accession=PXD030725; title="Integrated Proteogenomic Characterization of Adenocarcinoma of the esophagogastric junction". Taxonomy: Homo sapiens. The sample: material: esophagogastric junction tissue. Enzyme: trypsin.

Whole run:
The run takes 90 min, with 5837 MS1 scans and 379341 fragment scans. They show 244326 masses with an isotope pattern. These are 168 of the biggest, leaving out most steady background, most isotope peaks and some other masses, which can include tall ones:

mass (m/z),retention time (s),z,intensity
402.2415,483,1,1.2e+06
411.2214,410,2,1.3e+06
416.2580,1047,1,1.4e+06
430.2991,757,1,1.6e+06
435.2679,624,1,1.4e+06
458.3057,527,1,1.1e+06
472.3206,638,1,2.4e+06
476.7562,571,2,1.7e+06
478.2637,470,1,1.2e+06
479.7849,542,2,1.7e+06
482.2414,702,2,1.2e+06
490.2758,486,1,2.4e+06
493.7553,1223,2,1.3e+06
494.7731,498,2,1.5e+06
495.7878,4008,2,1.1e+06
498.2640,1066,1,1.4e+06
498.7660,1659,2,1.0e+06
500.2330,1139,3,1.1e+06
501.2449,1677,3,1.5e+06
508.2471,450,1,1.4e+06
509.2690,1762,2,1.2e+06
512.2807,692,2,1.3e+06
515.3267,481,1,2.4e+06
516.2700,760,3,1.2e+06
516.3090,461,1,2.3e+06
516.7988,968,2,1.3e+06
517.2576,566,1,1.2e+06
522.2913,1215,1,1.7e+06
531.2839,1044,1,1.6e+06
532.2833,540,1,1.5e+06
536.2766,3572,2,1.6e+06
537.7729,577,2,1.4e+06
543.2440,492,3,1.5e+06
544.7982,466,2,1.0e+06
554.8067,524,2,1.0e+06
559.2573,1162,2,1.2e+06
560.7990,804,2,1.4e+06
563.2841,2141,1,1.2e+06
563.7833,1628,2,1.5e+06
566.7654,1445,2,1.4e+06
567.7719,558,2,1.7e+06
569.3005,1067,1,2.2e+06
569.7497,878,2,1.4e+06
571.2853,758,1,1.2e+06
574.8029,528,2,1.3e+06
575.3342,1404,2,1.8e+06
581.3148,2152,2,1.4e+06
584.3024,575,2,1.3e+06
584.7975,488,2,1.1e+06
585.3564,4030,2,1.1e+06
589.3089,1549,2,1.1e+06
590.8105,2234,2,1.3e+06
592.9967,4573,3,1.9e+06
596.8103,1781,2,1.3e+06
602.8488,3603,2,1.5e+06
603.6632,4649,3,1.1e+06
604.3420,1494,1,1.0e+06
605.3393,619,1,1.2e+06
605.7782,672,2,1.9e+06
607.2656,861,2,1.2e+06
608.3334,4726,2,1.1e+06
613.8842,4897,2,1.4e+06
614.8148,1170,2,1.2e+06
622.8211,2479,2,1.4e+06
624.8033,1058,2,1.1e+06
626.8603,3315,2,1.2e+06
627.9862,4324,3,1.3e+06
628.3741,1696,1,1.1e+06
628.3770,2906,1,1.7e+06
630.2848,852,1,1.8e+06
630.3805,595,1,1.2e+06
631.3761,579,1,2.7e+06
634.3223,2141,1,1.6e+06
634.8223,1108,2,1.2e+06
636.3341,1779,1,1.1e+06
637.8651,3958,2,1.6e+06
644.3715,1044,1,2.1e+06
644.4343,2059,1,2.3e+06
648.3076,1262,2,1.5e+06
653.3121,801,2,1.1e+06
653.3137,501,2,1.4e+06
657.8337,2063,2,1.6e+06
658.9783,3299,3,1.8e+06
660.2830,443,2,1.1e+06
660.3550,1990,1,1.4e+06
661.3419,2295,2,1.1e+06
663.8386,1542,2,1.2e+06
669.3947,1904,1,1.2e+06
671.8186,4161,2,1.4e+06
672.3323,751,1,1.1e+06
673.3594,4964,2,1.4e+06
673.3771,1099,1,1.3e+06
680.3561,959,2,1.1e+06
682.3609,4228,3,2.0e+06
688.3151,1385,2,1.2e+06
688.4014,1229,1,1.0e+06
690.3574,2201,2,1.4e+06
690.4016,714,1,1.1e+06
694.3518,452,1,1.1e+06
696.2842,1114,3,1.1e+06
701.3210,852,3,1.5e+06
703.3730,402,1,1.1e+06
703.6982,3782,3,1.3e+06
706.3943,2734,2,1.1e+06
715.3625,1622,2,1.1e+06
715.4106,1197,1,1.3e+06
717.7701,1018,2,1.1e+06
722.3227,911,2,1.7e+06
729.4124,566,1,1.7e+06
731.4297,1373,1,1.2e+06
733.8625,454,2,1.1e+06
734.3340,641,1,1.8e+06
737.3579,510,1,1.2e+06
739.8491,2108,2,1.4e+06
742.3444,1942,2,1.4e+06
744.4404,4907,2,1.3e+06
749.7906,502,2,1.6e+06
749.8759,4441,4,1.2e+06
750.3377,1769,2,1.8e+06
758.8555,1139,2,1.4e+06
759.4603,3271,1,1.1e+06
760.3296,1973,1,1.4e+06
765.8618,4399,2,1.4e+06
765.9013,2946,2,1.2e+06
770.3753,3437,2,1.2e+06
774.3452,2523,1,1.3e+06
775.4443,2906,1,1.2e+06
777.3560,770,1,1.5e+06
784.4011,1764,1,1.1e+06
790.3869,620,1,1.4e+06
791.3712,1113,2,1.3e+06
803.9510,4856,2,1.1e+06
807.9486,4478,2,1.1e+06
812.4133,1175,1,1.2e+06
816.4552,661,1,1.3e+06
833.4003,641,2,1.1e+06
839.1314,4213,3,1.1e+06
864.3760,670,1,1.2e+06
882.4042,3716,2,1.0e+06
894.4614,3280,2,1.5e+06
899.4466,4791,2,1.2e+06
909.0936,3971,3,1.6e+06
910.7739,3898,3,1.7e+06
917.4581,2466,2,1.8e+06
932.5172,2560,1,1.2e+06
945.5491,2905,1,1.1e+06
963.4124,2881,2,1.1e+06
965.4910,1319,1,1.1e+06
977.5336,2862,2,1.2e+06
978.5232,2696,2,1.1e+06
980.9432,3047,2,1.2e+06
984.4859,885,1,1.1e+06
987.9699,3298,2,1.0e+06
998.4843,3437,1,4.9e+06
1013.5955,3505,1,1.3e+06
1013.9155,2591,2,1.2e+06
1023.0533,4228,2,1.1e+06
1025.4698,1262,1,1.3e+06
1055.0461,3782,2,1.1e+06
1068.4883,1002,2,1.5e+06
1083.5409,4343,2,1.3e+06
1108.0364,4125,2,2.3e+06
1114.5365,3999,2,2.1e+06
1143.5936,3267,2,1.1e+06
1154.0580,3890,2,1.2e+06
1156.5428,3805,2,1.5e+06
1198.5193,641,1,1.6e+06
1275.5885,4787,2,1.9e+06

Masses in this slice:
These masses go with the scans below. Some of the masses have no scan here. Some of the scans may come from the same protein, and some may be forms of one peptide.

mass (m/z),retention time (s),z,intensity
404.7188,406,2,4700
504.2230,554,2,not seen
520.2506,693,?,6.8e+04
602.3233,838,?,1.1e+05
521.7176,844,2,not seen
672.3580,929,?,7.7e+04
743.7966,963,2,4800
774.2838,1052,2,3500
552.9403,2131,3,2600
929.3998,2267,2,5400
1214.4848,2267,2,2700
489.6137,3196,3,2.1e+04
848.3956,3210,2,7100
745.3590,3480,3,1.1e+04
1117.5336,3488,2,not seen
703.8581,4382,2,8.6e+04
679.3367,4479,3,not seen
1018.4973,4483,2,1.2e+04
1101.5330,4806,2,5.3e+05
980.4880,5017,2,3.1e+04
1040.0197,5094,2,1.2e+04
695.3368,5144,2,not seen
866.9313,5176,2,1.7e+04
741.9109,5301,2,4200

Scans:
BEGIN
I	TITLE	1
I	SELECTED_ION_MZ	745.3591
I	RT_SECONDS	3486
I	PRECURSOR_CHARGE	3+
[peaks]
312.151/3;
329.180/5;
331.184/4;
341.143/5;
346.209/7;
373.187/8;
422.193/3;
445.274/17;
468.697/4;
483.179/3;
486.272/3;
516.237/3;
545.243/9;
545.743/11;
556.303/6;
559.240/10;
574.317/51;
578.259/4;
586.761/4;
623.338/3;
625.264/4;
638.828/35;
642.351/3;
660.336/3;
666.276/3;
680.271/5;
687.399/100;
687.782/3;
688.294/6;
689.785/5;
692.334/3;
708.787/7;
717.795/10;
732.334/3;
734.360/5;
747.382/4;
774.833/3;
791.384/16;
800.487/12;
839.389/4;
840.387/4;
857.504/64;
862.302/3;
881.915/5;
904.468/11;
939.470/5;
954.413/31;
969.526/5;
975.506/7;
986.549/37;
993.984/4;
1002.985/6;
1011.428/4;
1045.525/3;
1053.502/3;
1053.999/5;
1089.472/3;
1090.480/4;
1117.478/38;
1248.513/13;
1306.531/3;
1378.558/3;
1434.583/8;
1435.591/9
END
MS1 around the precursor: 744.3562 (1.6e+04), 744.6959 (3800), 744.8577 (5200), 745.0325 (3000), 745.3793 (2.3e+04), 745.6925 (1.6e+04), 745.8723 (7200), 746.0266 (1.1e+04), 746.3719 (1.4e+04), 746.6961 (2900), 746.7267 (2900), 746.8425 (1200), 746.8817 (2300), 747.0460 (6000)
Possible peptides:
#1 GATELTHEDYMEGILEVQAK (confidence 0.99)
Protein: 26S proteasome regulatory subunit 6A (PSMC3, P17980)
What each peak is: y6 (687.399); y8 (857.504); y5 (574.317); b10 (1117.478); y9 (986.549); b9 (954.413); y4 (445.274); b11 (1248.513); y7 (800.487); b13++ (717.795); b10++ (559.240); b13 isotope (1435.591); b13 (1434.583); b13-H2O++ (708.787); y3 (346.209); y17++ (1002.985); y5-H2O (556.303); y15++ (881.915); b12-H2O++ (680.271); y18++ isotope (1053.999); y9-NH3 (969.526); y3-NH3 (329.180); b4-H2O (341.143); b9-H2O++ (468.697); b8 (839.389); y17-H2O++ (993.984); y18++ (1053.502); b7-H2O (692.334); internal THED (483.179)
Probable co-eluting peptide: DVPGFAIGGLSGGESK (2+, m/z 745.87): y8 (734.360); y9 (791.384); y10 (904.468); y11 (975.506)

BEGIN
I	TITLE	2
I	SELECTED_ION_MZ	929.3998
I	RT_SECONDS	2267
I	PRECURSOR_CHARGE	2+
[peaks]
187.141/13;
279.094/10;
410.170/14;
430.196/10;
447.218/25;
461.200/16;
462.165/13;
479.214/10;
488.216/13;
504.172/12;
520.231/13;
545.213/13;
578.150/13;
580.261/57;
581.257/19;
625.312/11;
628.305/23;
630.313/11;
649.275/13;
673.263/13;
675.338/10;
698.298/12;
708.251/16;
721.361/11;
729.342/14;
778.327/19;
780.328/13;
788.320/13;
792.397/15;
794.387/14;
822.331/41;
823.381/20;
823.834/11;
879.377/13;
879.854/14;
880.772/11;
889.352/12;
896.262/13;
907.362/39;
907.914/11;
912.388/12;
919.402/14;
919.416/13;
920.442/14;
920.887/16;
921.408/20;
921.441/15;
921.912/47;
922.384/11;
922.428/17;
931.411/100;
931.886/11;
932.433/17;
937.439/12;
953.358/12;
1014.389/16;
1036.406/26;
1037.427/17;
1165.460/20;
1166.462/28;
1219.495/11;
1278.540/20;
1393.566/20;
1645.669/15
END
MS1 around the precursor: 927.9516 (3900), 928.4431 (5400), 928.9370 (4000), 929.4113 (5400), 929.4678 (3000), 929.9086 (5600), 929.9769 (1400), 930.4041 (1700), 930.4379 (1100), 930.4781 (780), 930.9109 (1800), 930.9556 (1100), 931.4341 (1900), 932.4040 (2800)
Possible peptides:
#1 TISYDLEEEEEDTER (confidence 0.99)
Protein: Laminin subunit alpha-2 (LAMA2, P24043)
What each peak is: b5 (580.261); y13++ (822.331); y7 (907.362); y9 isotope (1166.462); y8 (1036.406); b4-H2O (447.218); y9 (1165.460); y10 (1278.540); y11 (1393.566); y6 (778.327); prec-NH3++ (920.887); y4 (520.231); a2 (187.141); y5 (649.275); y7-H2O (889.352); internal ISYD (479.214); b6-H2O (675.338)

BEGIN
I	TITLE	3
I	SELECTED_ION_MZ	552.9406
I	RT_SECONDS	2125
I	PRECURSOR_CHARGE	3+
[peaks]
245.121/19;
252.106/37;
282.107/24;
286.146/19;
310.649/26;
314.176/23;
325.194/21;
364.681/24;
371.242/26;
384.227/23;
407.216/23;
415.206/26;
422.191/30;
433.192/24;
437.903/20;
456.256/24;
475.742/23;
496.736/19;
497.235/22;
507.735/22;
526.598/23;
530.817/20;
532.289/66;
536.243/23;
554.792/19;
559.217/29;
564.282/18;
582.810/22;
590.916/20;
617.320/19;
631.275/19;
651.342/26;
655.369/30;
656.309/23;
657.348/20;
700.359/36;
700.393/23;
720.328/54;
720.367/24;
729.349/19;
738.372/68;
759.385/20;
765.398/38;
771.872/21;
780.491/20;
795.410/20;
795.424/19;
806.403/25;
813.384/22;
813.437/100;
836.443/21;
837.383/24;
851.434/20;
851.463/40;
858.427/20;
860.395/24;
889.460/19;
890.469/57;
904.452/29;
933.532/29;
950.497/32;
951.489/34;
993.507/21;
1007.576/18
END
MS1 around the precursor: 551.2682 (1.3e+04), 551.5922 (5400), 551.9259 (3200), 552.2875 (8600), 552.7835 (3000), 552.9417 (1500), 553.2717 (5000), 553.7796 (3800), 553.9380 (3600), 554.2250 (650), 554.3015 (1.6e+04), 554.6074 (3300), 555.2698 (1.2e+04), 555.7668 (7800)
Possible peptides:
#1 EESFTIHGTHFPVR (confidence 0.90)
Protein: Laminin subunit alpha-2 (LAMA2, P24043)
What each peak is: y7 (813.437); y9++ (532.289); y8 (950.497); y5 (655.369); y3 (371.242); y8++ (475.742); y7++ (407.216); y10++ (582.810); y11+++ (437.903); y7-H2O (795.424)

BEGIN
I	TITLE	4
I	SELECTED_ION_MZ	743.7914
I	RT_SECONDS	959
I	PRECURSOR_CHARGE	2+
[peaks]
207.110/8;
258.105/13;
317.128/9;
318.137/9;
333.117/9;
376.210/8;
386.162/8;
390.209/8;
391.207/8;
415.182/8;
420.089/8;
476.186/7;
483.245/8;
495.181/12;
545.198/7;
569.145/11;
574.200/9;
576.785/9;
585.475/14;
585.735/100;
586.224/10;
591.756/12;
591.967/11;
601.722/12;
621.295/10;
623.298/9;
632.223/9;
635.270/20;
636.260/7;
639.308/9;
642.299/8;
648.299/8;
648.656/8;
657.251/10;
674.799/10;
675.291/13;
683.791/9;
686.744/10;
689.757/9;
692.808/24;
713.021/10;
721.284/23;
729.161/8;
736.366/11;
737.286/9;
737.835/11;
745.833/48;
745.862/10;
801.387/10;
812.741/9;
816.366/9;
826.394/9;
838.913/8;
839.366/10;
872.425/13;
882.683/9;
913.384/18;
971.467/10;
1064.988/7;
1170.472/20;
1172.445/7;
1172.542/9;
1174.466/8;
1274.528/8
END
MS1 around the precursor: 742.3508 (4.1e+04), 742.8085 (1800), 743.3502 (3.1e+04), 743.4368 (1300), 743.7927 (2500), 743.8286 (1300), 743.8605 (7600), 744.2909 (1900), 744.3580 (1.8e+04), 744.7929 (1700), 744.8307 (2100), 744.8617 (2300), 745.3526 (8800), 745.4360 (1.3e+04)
Possible peptides:
#1 GC[+57.0215]VPC[+57.0215]NC[+57.0215]NSFGSK (confidence 0.90)
Protein: Laminin subunit alpha-2 (LAMA2, P24043)
What each peak is: y10++ (585.735); y11++ (635.270); y10 (1170.472); y8 (913.384); y6-H2O (621.295); b5 (574.200); b3 (317.128); y6 (639.308)

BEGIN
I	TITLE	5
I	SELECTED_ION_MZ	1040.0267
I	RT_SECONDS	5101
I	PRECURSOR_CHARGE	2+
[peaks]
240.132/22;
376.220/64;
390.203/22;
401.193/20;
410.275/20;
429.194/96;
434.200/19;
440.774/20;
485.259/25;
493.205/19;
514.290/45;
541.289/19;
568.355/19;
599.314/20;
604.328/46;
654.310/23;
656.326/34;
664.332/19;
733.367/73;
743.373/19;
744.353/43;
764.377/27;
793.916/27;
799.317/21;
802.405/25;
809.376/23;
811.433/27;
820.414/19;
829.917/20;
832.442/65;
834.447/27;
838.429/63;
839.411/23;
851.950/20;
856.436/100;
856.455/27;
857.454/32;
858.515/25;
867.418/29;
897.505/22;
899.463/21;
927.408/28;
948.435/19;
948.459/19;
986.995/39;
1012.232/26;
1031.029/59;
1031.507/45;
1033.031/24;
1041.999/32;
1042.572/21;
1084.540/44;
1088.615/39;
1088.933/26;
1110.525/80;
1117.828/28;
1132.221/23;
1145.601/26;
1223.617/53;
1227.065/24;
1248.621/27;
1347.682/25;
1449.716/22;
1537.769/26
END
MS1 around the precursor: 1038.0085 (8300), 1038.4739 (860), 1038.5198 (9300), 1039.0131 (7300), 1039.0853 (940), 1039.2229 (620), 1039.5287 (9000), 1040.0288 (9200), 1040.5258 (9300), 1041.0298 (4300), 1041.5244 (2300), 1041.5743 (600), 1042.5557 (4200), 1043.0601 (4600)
Possible peptides:
#1 LADEINSIIDYVEDIQTK (confidence 0.99)
Protein: Laminin subunit alpha-2 (LAMA2, P24043)
What each peak is: b8 (856.436); b4 (429.194); y9 (1110.525); y6 (733.367); y7 (832.442); y3 (376.220); b8-H2O (838.429); prec-H2O++ (1031.029); y10 (1223.617); y5 (604.328); prec-NH3++ (1031.507); b10 (1084.540); b6 (656.326); y13 (1537.769); b8-NH3 (839.411)

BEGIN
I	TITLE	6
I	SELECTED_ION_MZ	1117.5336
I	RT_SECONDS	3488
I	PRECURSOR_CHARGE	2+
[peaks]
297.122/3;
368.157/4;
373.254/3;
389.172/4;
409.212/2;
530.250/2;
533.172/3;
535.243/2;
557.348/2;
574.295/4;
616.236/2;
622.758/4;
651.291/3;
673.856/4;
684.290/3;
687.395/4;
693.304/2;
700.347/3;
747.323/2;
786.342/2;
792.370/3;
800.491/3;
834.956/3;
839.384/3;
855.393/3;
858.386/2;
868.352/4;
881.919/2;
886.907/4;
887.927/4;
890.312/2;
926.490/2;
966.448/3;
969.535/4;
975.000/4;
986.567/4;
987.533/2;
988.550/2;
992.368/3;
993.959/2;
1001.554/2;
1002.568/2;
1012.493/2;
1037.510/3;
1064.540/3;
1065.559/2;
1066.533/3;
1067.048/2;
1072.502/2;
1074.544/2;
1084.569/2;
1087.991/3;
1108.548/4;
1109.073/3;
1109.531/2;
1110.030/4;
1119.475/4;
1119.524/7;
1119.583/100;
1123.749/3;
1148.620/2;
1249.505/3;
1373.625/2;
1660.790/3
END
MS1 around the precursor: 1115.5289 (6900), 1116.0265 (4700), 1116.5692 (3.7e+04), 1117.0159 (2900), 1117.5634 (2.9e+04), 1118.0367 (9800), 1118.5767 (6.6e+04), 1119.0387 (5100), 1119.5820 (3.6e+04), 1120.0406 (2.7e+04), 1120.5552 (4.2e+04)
Same neutral mass as scan 1, in a different charge state and at about the same time. The peaks in common include that scan's b8, y6, y7, y9 and y15++.
Possible peptides:
#1 GATELTHEDYMEGILEVQAK (confidence 0.90)
Protein: 26S proteasome regulatory subunit 6A (PSMC3, P17980)
What each peak is: y6 (687.395); y9-NH3 (969.535); prec-H2O++ (1108.548); y9 (986.567); y7 (800.491); b8 (839.384); y15++ (881.919); y17-H2O++ (993.959)

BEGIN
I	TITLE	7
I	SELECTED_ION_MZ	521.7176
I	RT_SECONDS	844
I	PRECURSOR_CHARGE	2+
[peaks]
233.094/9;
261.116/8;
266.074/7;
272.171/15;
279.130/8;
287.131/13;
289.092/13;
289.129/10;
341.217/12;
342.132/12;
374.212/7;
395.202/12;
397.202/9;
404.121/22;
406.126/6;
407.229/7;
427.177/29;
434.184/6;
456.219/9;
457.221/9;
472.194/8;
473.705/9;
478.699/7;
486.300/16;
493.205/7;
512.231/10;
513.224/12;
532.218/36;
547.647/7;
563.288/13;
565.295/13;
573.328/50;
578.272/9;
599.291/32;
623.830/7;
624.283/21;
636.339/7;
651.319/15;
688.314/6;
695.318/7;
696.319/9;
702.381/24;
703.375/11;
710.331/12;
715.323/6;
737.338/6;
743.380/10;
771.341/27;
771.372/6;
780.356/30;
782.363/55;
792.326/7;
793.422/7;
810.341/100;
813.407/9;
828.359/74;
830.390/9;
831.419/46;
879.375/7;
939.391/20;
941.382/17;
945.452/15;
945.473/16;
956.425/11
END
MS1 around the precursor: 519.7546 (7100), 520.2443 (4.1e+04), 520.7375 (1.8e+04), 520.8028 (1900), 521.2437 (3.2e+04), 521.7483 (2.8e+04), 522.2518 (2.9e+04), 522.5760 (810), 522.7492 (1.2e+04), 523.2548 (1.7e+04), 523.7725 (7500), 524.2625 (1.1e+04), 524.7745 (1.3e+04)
Possible peptides:
#1 TMDAGC[+57.0215]KPY (confidence 0.99)
Protein: Dual specificity mitogen-activated protein kinase kinase 3 (MAP2K3, P46734)
What each peak is: y7 (810.341); y5 (624.283); y8 (941.382); b2 (233.094); y2 (279.130); y6 (695.318); y7-H2O (792.326); y3 (407.229)

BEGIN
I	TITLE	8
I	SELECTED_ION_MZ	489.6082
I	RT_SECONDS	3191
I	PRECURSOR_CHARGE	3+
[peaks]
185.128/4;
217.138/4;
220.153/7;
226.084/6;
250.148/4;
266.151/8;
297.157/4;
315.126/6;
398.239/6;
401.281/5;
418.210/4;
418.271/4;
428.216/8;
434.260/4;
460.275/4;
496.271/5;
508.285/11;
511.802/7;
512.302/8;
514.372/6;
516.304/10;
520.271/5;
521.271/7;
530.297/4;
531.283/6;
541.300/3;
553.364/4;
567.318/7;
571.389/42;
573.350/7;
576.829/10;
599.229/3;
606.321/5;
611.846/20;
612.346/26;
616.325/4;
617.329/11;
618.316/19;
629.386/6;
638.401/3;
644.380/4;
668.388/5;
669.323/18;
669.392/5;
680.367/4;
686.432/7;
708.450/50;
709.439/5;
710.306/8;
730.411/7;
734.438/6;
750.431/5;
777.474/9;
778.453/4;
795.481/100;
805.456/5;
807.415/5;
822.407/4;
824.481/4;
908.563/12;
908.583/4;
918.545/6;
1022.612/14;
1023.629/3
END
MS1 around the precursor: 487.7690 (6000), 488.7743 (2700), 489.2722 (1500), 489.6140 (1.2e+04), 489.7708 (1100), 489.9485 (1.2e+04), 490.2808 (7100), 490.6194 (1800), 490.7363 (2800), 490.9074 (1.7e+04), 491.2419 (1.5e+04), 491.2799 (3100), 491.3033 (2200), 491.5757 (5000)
Possible peptides:
#1 MLAENISHGLLLR (confidence 0.99)
Protein: AMP deaminase 2 (AMPD2, Q01433)
What each peak is: y7 (795.481); y6 (708.450); y5 (571.389); y11++ isotope (612.346); y11++ (611.846); y9 (1022.612); y8 (908.563); y7-H2O (777.474); y9++ isotope (512.302); y10-H2O++ (567.318); y9++ (511.802); internal AEN (315.126); y4 (514.372); y7++ (398.239); y3 (401.281); y12++ (668.388); a2 (217.138); y7-NH3 (778.453); internal LA (185.128)

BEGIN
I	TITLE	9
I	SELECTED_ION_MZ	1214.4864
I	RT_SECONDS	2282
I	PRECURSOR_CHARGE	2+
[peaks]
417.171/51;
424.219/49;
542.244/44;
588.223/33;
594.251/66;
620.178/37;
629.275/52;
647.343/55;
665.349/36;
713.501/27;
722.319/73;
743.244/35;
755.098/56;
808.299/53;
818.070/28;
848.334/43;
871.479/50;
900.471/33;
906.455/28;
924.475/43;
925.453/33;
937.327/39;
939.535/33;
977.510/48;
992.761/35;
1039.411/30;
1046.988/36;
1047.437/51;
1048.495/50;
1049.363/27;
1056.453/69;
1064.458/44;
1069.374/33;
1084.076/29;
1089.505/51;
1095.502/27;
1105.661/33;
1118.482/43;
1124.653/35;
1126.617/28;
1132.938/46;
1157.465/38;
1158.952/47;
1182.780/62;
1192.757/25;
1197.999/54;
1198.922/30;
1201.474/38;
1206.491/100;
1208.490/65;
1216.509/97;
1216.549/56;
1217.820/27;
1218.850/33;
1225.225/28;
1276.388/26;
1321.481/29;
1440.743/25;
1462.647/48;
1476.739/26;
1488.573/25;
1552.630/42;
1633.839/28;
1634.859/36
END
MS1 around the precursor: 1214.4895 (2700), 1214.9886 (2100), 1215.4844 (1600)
Possible peptides:
#1 NPLGC[+57.0215]SSC[+57.0215]YC[+57.0215]FGTTTQC[+57.0215]SEAK (confidence 0.90)
Protein: Laminin subunit alpha-2 (LAMA2, P24043)
What each peak is: y6 (722.319); y5 (594.251); b6 (629.275); b5 (542.244); y10-H2O (1064.458); y14-NH3++ (848.334); y13 (1552.630); y20++ (1157.465); b9 (1039.411)

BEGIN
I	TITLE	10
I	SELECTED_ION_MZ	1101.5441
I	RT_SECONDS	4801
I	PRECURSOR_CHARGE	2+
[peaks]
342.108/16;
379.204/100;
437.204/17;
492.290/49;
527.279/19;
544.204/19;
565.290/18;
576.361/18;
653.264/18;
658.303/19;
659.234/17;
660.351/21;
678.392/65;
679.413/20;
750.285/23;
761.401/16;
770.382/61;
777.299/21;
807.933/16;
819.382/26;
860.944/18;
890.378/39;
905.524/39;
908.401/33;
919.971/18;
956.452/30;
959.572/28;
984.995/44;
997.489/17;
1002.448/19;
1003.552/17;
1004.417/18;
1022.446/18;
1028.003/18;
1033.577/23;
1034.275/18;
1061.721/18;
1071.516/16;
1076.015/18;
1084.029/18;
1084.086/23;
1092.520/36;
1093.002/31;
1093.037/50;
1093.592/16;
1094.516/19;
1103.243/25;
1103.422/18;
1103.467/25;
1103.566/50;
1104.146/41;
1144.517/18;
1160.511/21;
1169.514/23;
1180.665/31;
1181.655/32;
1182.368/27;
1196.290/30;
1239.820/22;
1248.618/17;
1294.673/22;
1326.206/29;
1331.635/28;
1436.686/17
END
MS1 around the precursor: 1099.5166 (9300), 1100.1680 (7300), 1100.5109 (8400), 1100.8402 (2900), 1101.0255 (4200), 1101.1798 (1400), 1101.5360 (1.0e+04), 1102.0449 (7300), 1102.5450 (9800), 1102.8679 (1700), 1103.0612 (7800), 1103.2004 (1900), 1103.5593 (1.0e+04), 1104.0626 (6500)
Possible peptides:
#1 SFETDTNLNFQNLSVIGFR (confidence 0.99)
Protein: T cell receptor alpha chain constant (TRAC, P01848) (or a close relative)
What each peak is: y3 (379.204); y6 (678.392); prec-NH3++ (1093.037); y4 (492.290); b8-H2O (890.378); y8 (905.524); prec-H2O++ (1092.520); b8 (908.401); y10 (1180.665); b10 (1169.514); y9 (1033.577); y11 (1294.673); b7-H2O (777.299); y15-NH3++ (860.944); b9-H2O (1004.417); y16++ (919.971); b9 (1022.446); y13++ (761.401)

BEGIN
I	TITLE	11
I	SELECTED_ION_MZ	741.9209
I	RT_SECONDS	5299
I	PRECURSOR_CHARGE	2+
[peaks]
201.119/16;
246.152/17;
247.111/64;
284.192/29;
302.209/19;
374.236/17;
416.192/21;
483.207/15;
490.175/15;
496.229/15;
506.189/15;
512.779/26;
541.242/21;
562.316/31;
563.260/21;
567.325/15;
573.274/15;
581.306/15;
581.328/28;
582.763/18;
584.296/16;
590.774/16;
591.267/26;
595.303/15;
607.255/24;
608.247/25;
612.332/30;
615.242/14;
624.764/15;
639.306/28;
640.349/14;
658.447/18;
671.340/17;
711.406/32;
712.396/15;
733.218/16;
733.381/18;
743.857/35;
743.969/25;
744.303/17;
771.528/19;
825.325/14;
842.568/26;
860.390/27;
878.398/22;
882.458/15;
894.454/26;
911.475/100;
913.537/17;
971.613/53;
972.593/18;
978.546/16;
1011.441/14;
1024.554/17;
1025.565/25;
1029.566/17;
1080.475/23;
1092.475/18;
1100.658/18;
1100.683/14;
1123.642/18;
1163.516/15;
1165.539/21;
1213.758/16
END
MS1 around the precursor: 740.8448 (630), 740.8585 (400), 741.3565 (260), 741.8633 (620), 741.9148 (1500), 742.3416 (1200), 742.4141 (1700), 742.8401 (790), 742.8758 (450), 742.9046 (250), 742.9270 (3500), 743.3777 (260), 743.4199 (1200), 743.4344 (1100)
Possible peptides:
#1 QIQELVEAIVLPM (confidence 0.99)
Protein: 26S proteasome regulatory subunit 6A (PSMC3, P17980)
What each peak is: b8 (911.475); y2 (247.111); b6 (711.406); b5 (612.332); b8-NH3 (894.454); b10 (1123.642); b9 (1024.554); b5-NH3 (595.303)

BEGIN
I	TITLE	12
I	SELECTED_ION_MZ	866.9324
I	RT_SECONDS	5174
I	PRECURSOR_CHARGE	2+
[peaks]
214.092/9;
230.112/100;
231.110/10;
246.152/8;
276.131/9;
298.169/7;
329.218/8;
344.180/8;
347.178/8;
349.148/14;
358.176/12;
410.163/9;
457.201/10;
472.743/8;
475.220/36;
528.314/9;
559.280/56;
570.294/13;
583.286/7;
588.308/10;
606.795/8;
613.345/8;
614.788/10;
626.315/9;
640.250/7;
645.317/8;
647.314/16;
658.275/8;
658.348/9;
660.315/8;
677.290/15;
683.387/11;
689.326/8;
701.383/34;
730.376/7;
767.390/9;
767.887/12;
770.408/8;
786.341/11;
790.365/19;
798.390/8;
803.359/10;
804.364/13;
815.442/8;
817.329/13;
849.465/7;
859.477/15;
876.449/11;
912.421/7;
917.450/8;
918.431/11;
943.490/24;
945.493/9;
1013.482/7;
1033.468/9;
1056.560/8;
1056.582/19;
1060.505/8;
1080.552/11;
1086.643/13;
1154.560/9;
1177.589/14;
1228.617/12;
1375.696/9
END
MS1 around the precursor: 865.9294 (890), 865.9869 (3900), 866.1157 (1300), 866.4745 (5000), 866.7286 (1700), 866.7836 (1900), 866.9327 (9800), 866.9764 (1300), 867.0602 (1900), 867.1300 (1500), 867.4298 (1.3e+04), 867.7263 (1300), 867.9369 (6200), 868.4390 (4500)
Possible peptides:
#1 TMLELLNQLDGFQPN (confidence 0.99)
Protein: 26S proteasome regulatory subunit 6A (PSMC3, P17980)
What each peak is: y2 (230.112); b4 (475.220); b6 (701.383); b8 (943.490); b9 (1056.582); y7 (790.365); y6 (677.290); b5-H2O (570.294); b11 (1228.617); y3 (358.176); y8 (918.431); b6-H2O (683.387); b5 (588.308); b10-NH3 (1154.560); b12 (1375.696); b7 (815.442)

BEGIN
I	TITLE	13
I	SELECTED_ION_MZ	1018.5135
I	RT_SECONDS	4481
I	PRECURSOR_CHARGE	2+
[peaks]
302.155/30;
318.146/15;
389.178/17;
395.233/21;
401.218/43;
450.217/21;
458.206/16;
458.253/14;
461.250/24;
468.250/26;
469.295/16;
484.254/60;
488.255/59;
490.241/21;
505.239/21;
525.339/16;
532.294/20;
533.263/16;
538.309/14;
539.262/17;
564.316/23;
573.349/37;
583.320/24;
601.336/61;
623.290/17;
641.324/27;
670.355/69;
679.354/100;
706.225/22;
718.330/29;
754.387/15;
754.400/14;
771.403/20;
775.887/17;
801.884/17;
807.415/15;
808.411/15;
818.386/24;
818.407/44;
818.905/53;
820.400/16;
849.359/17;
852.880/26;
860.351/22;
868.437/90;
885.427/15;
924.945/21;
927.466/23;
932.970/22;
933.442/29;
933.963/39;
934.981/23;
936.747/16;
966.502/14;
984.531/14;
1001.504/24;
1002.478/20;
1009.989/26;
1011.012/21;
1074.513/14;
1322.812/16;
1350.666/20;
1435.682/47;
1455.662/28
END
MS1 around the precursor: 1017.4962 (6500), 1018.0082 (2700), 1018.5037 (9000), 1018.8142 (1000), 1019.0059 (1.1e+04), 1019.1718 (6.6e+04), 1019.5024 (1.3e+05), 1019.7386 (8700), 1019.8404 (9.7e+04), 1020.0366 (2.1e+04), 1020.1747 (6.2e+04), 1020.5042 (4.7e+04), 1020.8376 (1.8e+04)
Possible peptides:
#1 GLMVSLSTDDPLQFHFTK (confidence 0.99)
Protein: AMP deaminase 2 (AMPD2, Q01433)
What each peak is: y5 (679.354); b7-H2O (670.355); b6 (601.336); b5 (488.255); y14++ isotope (818.905); y12 (1435.682); y14++ (818.407); b4 (401.218); b3 (302.155); y16++ (933.442); prec-NH3++ (1009.989); b6-H2O (583.320); y16-NH3++ (924.945); y3 (395.233); y4 (532.294); b8-H2O (771.403); y6 (807.415); internal MVS (318.146)

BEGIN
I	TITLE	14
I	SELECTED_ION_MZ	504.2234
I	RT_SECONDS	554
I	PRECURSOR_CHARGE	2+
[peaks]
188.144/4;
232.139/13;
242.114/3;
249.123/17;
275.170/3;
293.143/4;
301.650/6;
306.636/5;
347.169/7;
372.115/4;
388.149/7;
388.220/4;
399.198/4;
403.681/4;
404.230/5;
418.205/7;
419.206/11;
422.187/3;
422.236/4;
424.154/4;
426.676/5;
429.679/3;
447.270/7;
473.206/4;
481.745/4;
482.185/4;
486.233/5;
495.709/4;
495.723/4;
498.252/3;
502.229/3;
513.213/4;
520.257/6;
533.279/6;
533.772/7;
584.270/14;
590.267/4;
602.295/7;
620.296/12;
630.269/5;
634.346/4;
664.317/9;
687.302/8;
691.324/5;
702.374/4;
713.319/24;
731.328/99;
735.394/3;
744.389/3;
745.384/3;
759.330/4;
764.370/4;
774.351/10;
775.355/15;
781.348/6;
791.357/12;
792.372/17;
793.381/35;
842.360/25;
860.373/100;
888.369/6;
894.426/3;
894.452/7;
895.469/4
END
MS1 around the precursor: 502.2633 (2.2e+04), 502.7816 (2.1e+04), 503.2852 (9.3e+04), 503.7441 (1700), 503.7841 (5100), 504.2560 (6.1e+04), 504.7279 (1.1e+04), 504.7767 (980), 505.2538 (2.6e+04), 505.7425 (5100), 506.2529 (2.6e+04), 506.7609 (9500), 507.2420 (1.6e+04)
Possible peptides:
#1 FEE[-18.0106]TTADGR (confidence 0.70)
#2 FEET[-18.0106]TADGR (confidence 0.15)
#3 FEETT[-18.0106]ADGR (confidence 0.05)
Localization is not certain.
Protein: Fatty acid-binding protein 5 (FABP5, Q01469)
What each peak is, assuming the first: y8 (860.373); y7 (731.328); y8-H2O (842.360); y7-H2O (713.319); a2 (249.123); y2 (232.139); y6 (620.296); y3 (347.169); b3 (388.149); y4 (418.205); y6-H2O++ (301.650); prec-NH3++ (495.709); y5-NH3 (502.229)

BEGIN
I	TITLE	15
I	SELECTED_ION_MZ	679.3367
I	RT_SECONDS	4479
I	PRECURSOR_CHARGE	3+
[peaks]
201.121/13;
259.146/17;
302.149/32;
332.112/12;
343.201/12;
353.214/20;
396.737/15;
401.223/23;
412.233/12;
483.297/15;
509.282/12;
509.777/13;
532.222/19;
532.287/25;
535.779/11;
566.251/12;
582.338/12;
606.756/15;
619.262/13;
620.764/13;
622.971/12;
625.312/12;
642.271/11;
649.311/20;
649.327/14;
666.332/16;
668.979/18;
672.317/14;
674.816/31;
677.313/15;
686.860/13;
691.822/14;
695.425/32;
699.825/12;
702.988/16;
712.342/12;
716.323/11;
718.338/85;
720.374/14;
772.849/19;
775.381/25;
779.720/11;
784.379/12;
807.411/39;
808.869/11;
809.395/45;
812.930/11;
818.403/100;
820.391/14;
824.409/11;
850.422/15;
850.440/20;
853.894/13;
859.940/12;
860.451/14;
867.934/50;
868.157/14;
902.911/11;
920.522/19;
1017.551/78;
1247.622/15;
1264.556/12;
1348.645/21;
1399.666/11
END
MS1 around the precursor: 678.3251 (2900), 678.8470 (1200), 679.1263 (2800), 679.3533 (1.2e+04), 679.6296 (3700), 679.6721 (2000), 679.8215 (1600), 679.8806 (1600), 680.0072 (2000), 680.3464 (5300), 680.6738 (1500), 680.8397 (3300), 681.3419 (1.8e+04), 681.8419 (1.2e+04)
Same neutral mass as scan 13, at another charge and at about the same time. The peaks in common include scan 13's b3, b4, y4, y6 and y14++.
Possible peptides:
#1 GLMVSLSTDDPLQFHFTK (confidence 0.90)
Protein: AMP deaminase 2 (AMPD2, Q01433)
What each peak is: y14++ (818.403); y12++ (718.338); y8 (1017.551); y15++ (867.934); y14-H2O++ (809.395); y6 (807.411); b3 (302.149); y4 (532.287); b4 (401.223); y11 (1348.645); y10 (1247.622); internal SL (201.121); y8++ (509.282)

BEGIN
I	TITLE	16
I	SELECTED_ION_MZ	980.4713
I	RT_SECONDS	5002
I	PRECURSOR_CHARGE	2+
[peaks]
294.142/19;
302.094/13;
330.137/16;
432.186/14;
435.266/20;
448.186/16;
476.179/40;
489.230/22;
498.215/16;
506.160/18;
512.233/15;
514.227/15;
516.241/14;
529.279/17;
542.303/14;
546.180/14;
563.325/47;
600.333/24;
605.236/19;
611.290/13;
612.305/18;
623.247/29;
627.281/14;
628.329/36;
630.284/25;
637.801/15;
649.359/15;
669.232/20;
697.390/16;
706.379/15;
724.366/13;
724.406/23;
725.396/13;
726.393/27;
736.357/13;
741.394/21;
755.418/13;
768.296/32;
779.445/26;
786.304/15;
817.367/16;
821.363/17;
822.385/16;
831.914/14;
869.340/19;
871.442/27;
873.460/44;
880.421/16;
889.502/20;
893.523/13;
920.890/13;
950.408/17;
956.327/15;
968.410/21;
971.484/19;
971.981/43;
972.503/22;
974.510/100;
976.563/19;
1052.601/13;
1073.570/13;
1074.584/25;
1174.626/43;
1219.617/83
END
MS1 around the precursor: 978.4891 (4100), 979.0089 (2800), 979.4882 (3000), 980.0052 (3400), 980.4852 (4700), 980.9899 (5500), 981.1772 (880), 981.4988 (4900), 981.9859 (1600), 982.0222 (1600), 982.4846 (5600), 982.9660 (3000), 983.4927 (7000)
Possible peptides:
#1 TVDC[+57.0215]FYTVTFYGALFR (confidence 0.99)
Protein: Dual specificity mitogen-activated protein kinase kinase 3 (MAP2K3, P46734)
What each peak is: y8 (974.510); y5 (563.325); y7 (873.460); y10 (1174.626); b4 (476.179); b6-H2O (768.296); b5 (623.247); y6 (726.393); b8-H2O (968.410); y3 (435.266); b5-H2O (605.236); b7-H2O (869.340); a4 (448.186); y14++ (880.421); b6 (786.304); y9 (1073.570)

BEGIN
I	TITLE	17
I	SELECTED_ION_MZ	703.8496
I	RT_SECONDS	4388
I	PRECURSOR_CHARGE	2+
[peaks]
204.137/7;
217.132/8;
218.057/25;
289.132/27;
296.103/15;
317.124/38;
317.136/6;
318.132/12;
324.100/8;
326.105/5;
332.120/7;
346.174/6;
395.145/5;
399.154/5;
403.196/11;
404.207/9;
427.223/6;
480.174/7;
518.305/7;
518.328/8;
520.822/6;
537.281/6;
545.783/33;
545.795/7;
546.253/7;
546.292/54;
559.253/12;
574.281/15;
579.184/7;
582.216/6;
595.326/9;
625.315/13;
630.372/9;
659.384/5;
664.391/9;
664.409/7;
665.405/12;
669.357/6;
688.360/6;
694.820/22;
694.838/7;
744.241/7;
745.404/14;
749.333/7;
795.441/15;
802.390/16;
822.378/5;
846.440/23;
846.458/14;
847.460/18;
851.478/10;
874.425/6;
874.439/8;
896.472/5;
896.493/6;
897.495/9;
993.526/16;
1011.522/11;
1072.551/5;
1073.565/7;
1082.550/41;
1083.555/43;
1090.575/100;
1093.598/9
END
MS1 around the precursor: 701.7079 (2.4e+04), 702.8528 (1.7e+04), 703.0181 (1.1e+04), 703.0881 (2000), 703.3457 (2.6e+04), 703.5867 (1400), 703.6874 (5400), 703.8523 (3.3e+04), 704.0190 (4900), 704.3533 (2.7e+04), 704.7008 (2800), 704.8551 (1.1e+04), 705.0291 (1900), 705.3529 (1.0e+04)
Possible peptides:
#1 C[+57.0215]GVPFTDLLDAAK (confidence 0.99)
Protein: AMP deaminase 2 (AMPD2, Q01433)
What each peak is: y10 (1090.575); b3 (317.124); a3 (289.132); b2 (218.057); y9 (993.526); internal PFTDL (574.281); y8 (846.458); y7 (745.404); y6 (630.372); y11++ (595.326); y4 (404.207); y10++ (545.795); prec-H2O++ (694.838); y10-NH3 (1073.565); y10-NH3++ (537.281); internal PFT (346.174); y10-H2O (1072.551)

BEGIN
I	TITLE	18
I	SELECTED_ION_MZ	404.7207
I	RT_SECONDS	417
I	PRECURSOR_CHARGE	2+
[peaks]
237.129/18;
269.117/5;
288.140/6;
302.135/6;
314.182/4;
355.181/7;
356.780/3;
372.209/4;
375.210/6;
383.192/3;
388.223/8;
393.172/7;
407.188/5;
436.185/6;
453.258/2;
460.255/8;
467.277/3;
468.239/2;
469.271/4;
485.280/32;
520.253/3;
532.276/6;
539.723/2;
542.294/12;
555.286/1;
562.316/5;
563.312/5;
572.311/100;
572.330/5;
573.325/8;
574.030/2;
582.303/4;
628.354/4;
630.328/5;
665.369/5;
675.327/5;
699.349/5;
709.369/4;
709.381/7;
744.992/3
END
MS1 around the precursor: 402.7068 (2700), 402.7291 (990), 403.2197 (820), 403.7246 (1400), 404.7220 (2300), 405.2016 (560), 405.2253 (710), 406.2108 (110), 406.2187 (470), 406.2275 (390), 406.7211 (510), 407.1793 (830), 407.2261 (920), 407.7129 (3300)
Possible peptides:
#1 VHSPNVR (confidence 0.99)
Protein: AMP deaminase 2 (AMPD2, Q01433)
What each peak is: y5 (572.311); y4 (485.280); y3 (388.223); y6 (709.369); y5-NH3 (555.286)

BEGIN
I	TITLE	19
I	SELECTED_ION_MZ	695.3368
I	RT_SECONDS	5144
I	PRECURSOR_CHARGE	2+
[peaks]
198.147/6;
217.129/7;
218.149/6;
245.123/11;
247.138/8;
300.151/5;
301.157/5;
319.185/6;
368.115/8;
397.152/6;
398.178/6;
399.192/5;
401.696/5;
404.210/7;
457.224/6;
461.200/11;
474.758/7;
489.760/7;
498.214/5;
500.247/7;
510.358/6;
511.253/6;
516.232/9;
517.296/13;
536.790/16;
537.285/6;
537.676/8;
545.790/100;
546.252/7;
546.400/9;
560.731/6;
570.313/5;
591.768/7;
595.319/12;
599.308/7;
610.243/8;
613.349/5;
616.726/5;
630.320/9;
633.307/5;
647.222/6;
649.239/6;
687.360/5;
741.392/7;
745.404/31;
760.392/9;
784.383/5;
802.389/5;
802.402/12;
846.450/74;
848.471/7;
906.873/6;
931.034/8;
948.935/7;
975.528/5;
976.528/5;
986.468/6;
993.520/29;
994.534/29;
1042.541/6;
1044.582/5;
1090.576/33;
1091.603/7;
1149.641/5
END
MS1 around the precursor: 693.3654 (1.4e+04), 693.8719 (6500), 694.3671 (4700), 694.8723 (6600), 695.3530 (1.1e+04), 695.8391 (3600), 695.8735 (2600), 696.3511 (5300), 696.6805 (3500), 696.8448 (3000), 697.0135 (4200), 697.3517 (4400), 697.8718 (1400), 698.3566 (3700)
Compared with scan 17, this peptide measures about 17.03 Da lighter. Recurring here: that scan's y4, y7, y8, y9, y10, y10++ and y11++.
Possible peptides:
#1 C[+39.9949]GVPFTDLLDAAK (confidence 0.70)
#2 anything else (confidence 0.30)
Protein: AMP deaminase 2 (AMPD2, Q01433), if the peptide is right
What each peak is: y10++ (545.790); y8 (846.450); y10 (1090.576); y7 (745.404); y9 (993.520); y10-H2O++ (536.790); y5 (517.296); y11++ (595.319); internal PFTD (461.200); y4 (404.210); y10-NH3++ (537.285); y2 (218.149); b4 (397.152); b9 (986.468); internal DLLD (457.224); y6-NH3 (613.349)

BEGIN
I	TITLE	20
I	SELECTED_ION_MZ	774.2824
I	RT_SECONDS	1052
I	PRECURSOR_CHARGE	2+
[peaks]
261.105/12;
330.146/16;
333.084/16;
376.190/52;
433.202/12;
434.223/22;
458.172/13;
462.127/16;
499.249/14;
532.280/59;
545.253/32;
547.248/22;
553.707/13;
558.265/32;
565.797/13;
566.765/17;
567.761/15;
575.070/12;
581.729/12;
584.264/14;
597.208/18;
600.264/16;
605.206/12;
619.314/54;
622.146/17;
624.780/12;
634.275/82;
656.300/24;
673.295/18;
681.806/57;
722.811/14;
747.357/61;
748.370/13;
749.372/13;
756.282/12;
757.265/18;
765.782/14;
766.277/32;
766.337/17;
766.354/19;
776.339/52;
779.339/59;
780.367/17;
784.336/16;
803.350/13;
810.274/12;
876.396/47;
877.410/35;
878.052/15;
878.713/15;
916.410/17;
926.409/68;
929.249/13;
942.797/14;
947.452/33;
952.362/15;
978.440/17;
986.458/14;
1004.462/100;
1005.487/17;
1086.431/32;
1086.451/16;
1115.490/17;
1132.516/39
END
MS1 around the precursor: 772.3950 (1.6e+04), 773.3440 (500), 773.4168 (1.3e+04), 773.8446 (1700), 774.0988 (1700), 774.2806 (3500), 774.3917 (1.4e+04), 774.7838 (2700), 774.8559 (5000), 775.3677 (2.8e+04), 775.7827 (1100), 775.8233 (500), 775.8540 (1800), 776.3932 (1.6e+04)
Possible peptides:
#1 GC[+57.0215]DEC[+57.0215]FC[+57.0215]SGVSNR (confidence 0.99)
Protein: Laminin subunit alpha-2 (LAMA2, P24043)
What each peak is: y8 (926.409); y7 (779.339); y5 (532.280); y6 (619.314); y3 (376.190); b5 (622.146); y9 (1086.451); b3 (333.084); b4 (462.127); prec-NH3++ (765.782); b7 (929.249)
Probable co-eluting peptide: SVTEQGAELSNEER (2+, m/z 774.85): y3 (433.202); b5 (545.253); y5 (634.275); y6 (747.357); y7 (876.396); y9 (1004.462); y10 (1132.516)

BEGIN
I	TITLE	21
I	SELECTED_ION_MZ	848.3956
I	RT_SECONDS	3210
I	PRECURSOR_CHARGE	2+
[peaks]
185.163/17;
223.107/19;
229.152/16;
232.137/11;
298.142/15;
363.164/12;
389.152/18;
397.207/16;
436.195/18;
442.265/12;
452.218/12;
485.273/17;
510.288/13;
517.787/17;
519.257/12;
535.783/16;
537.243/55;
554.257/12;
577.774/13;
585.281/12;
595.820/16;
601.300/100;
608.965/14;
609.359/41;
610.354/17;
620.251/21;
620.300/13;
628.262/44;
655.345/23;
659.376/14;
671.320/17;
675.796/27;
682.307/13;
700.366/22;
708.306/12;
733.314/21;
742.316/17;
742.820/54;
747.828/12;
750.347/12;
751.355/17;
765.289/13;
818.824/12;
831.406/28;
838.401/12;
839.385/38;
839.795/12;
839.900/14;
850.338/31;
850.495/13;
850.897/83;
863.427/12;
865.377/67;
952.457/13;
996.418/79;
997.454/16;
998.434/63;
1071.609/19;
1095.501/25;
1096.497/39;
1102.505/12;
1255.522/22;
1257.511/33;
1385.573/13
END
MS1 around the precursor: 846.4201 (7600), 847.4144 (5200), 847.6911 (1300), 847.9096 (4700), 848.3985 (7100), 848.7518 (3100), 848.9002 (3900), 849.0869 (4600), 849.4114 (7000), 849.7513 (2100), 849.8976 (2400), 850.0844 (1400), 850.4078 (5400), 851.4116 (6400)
Possible peptides:
#1 LVVEC[+57.0215]VMN[+0.9840]NVTC[+57.0215]TR (confidence 0.95)
Protein: Fatty acid-binding protein 5 (FABP5, Q01469)
What each peak is: b5 (601.300); y8 (996.418); y7 (865.377); y4 (537.243); y10++ (628.262); prec-H2O++ (839.385); b7 (831.406); b6 (700.366); y10 (1255.522); y12-H2O++ (733.314); y3 (436.195); a2 (185.163); y12++ (742.316); y6 (750.347)

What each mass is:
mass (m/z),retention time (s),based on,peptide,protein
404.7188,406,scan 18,VHSPNVR,AMPD2
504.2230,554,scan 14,FEE[-18.0106]TTADGR (site uncertain),FABP5
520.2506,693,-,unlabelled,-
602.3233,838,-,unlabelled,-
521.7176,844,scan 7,TMDAGC[+57.0215]KPY,MAP2K3
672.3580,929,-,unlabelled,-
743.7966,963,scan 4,GC[+57.0215]VPC[+57.0215]NC[+57.0215]NSFGSK,LAMA2
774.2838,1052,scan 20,GC[+57.0215]DEC[+57.0215]FC[+57.0215]SGVSNR,LAMA2
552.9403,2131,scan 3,EESFTIHGTHFPVR,LAMA2
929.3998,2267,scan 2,TISYDLEEEEEDTER,LAMA2
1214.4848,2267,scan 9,NPLGC[+57.0215]SSC[+57.0215]YC[+57.0215]FGTTTQC[+57.0215]SEAK,LAMA2
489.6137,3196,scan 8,MLAENISHGLLLR,AMPD2
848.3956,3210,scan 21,LVVEC[+57.0215]VMN[+0.9840]NVTC[+57.0215]TR,FABP5
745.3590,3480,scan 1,GATELTHEDYMEGILEVQAK,PSMC3
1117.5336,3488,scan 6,GATELTHEDYMEGILEVQAK,PSMC3
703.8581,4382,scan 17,C[+57.0215]GVPFTDLLDAAK,AMPD2
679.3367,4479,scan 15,GLMVSLSTDDPLQFHFTK,AMPD2
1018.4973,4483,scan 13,GLMVSLSTDDPLQFHFTK,AMPD2
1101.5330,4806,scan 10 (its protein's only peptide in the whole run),SFETDTNLNFQNLSVIGFR,TRAC (or a close relative) (rests on one peptide)
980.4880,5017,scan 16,TVDC[+57.0215]FYTVTFYGALFR,MAP2K3
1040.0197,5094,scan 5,LADEINSIIDYVEDIQTK,LAMA2
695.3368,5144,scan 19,C[+39.9949]GVPFTDLLDAAK (uncertain),"AMPD2, if the peptide is right"
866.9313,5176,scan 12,TMLELLNQLDGFQPN,PSMC3
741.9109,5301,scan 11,QIQELVEAIVLPM,PSMC3

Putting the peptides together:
- Scans 1, 6, 11 and 12: 3 peptides of 26S proteasome regulatory subunit 6A (PSMC3, P17980). These scans cover residues 194-206, 309-323 and 411-430 of its 439 residues.
- Scans 2, 3, 4, 5, 9 and 20: 6 peptides of Laminin subunit alpha-2 (LAMA2, P24043). These scans cover residues 514-526, 605-619, 657-670, 963-975, 1159-1179 and 1845-1862 of its 3122 residues.
- Scans 7 and 16: 2 peptides of Dual specificity mitogen-activated protein kinase kinase 3 (MAP2K3, P46734). These scans cover residues 117-132 and 222-230 of its 347 residues.
- Scans 8, 13, 15, 17 and 18: 4 peptides of AMP deaminase 2 (AMPD2, Q01433). These scans cover residues 176-188, 509-515, 648-660 and 702-719 of its 825 residues. Scan 19 may belong here too.
- Scans 14 and 21: 2 peptides of Fatty acid-binding protein 5 (FABP5, Q01469). These scans cover residues 73-81 and 116-129 of its 135 residues.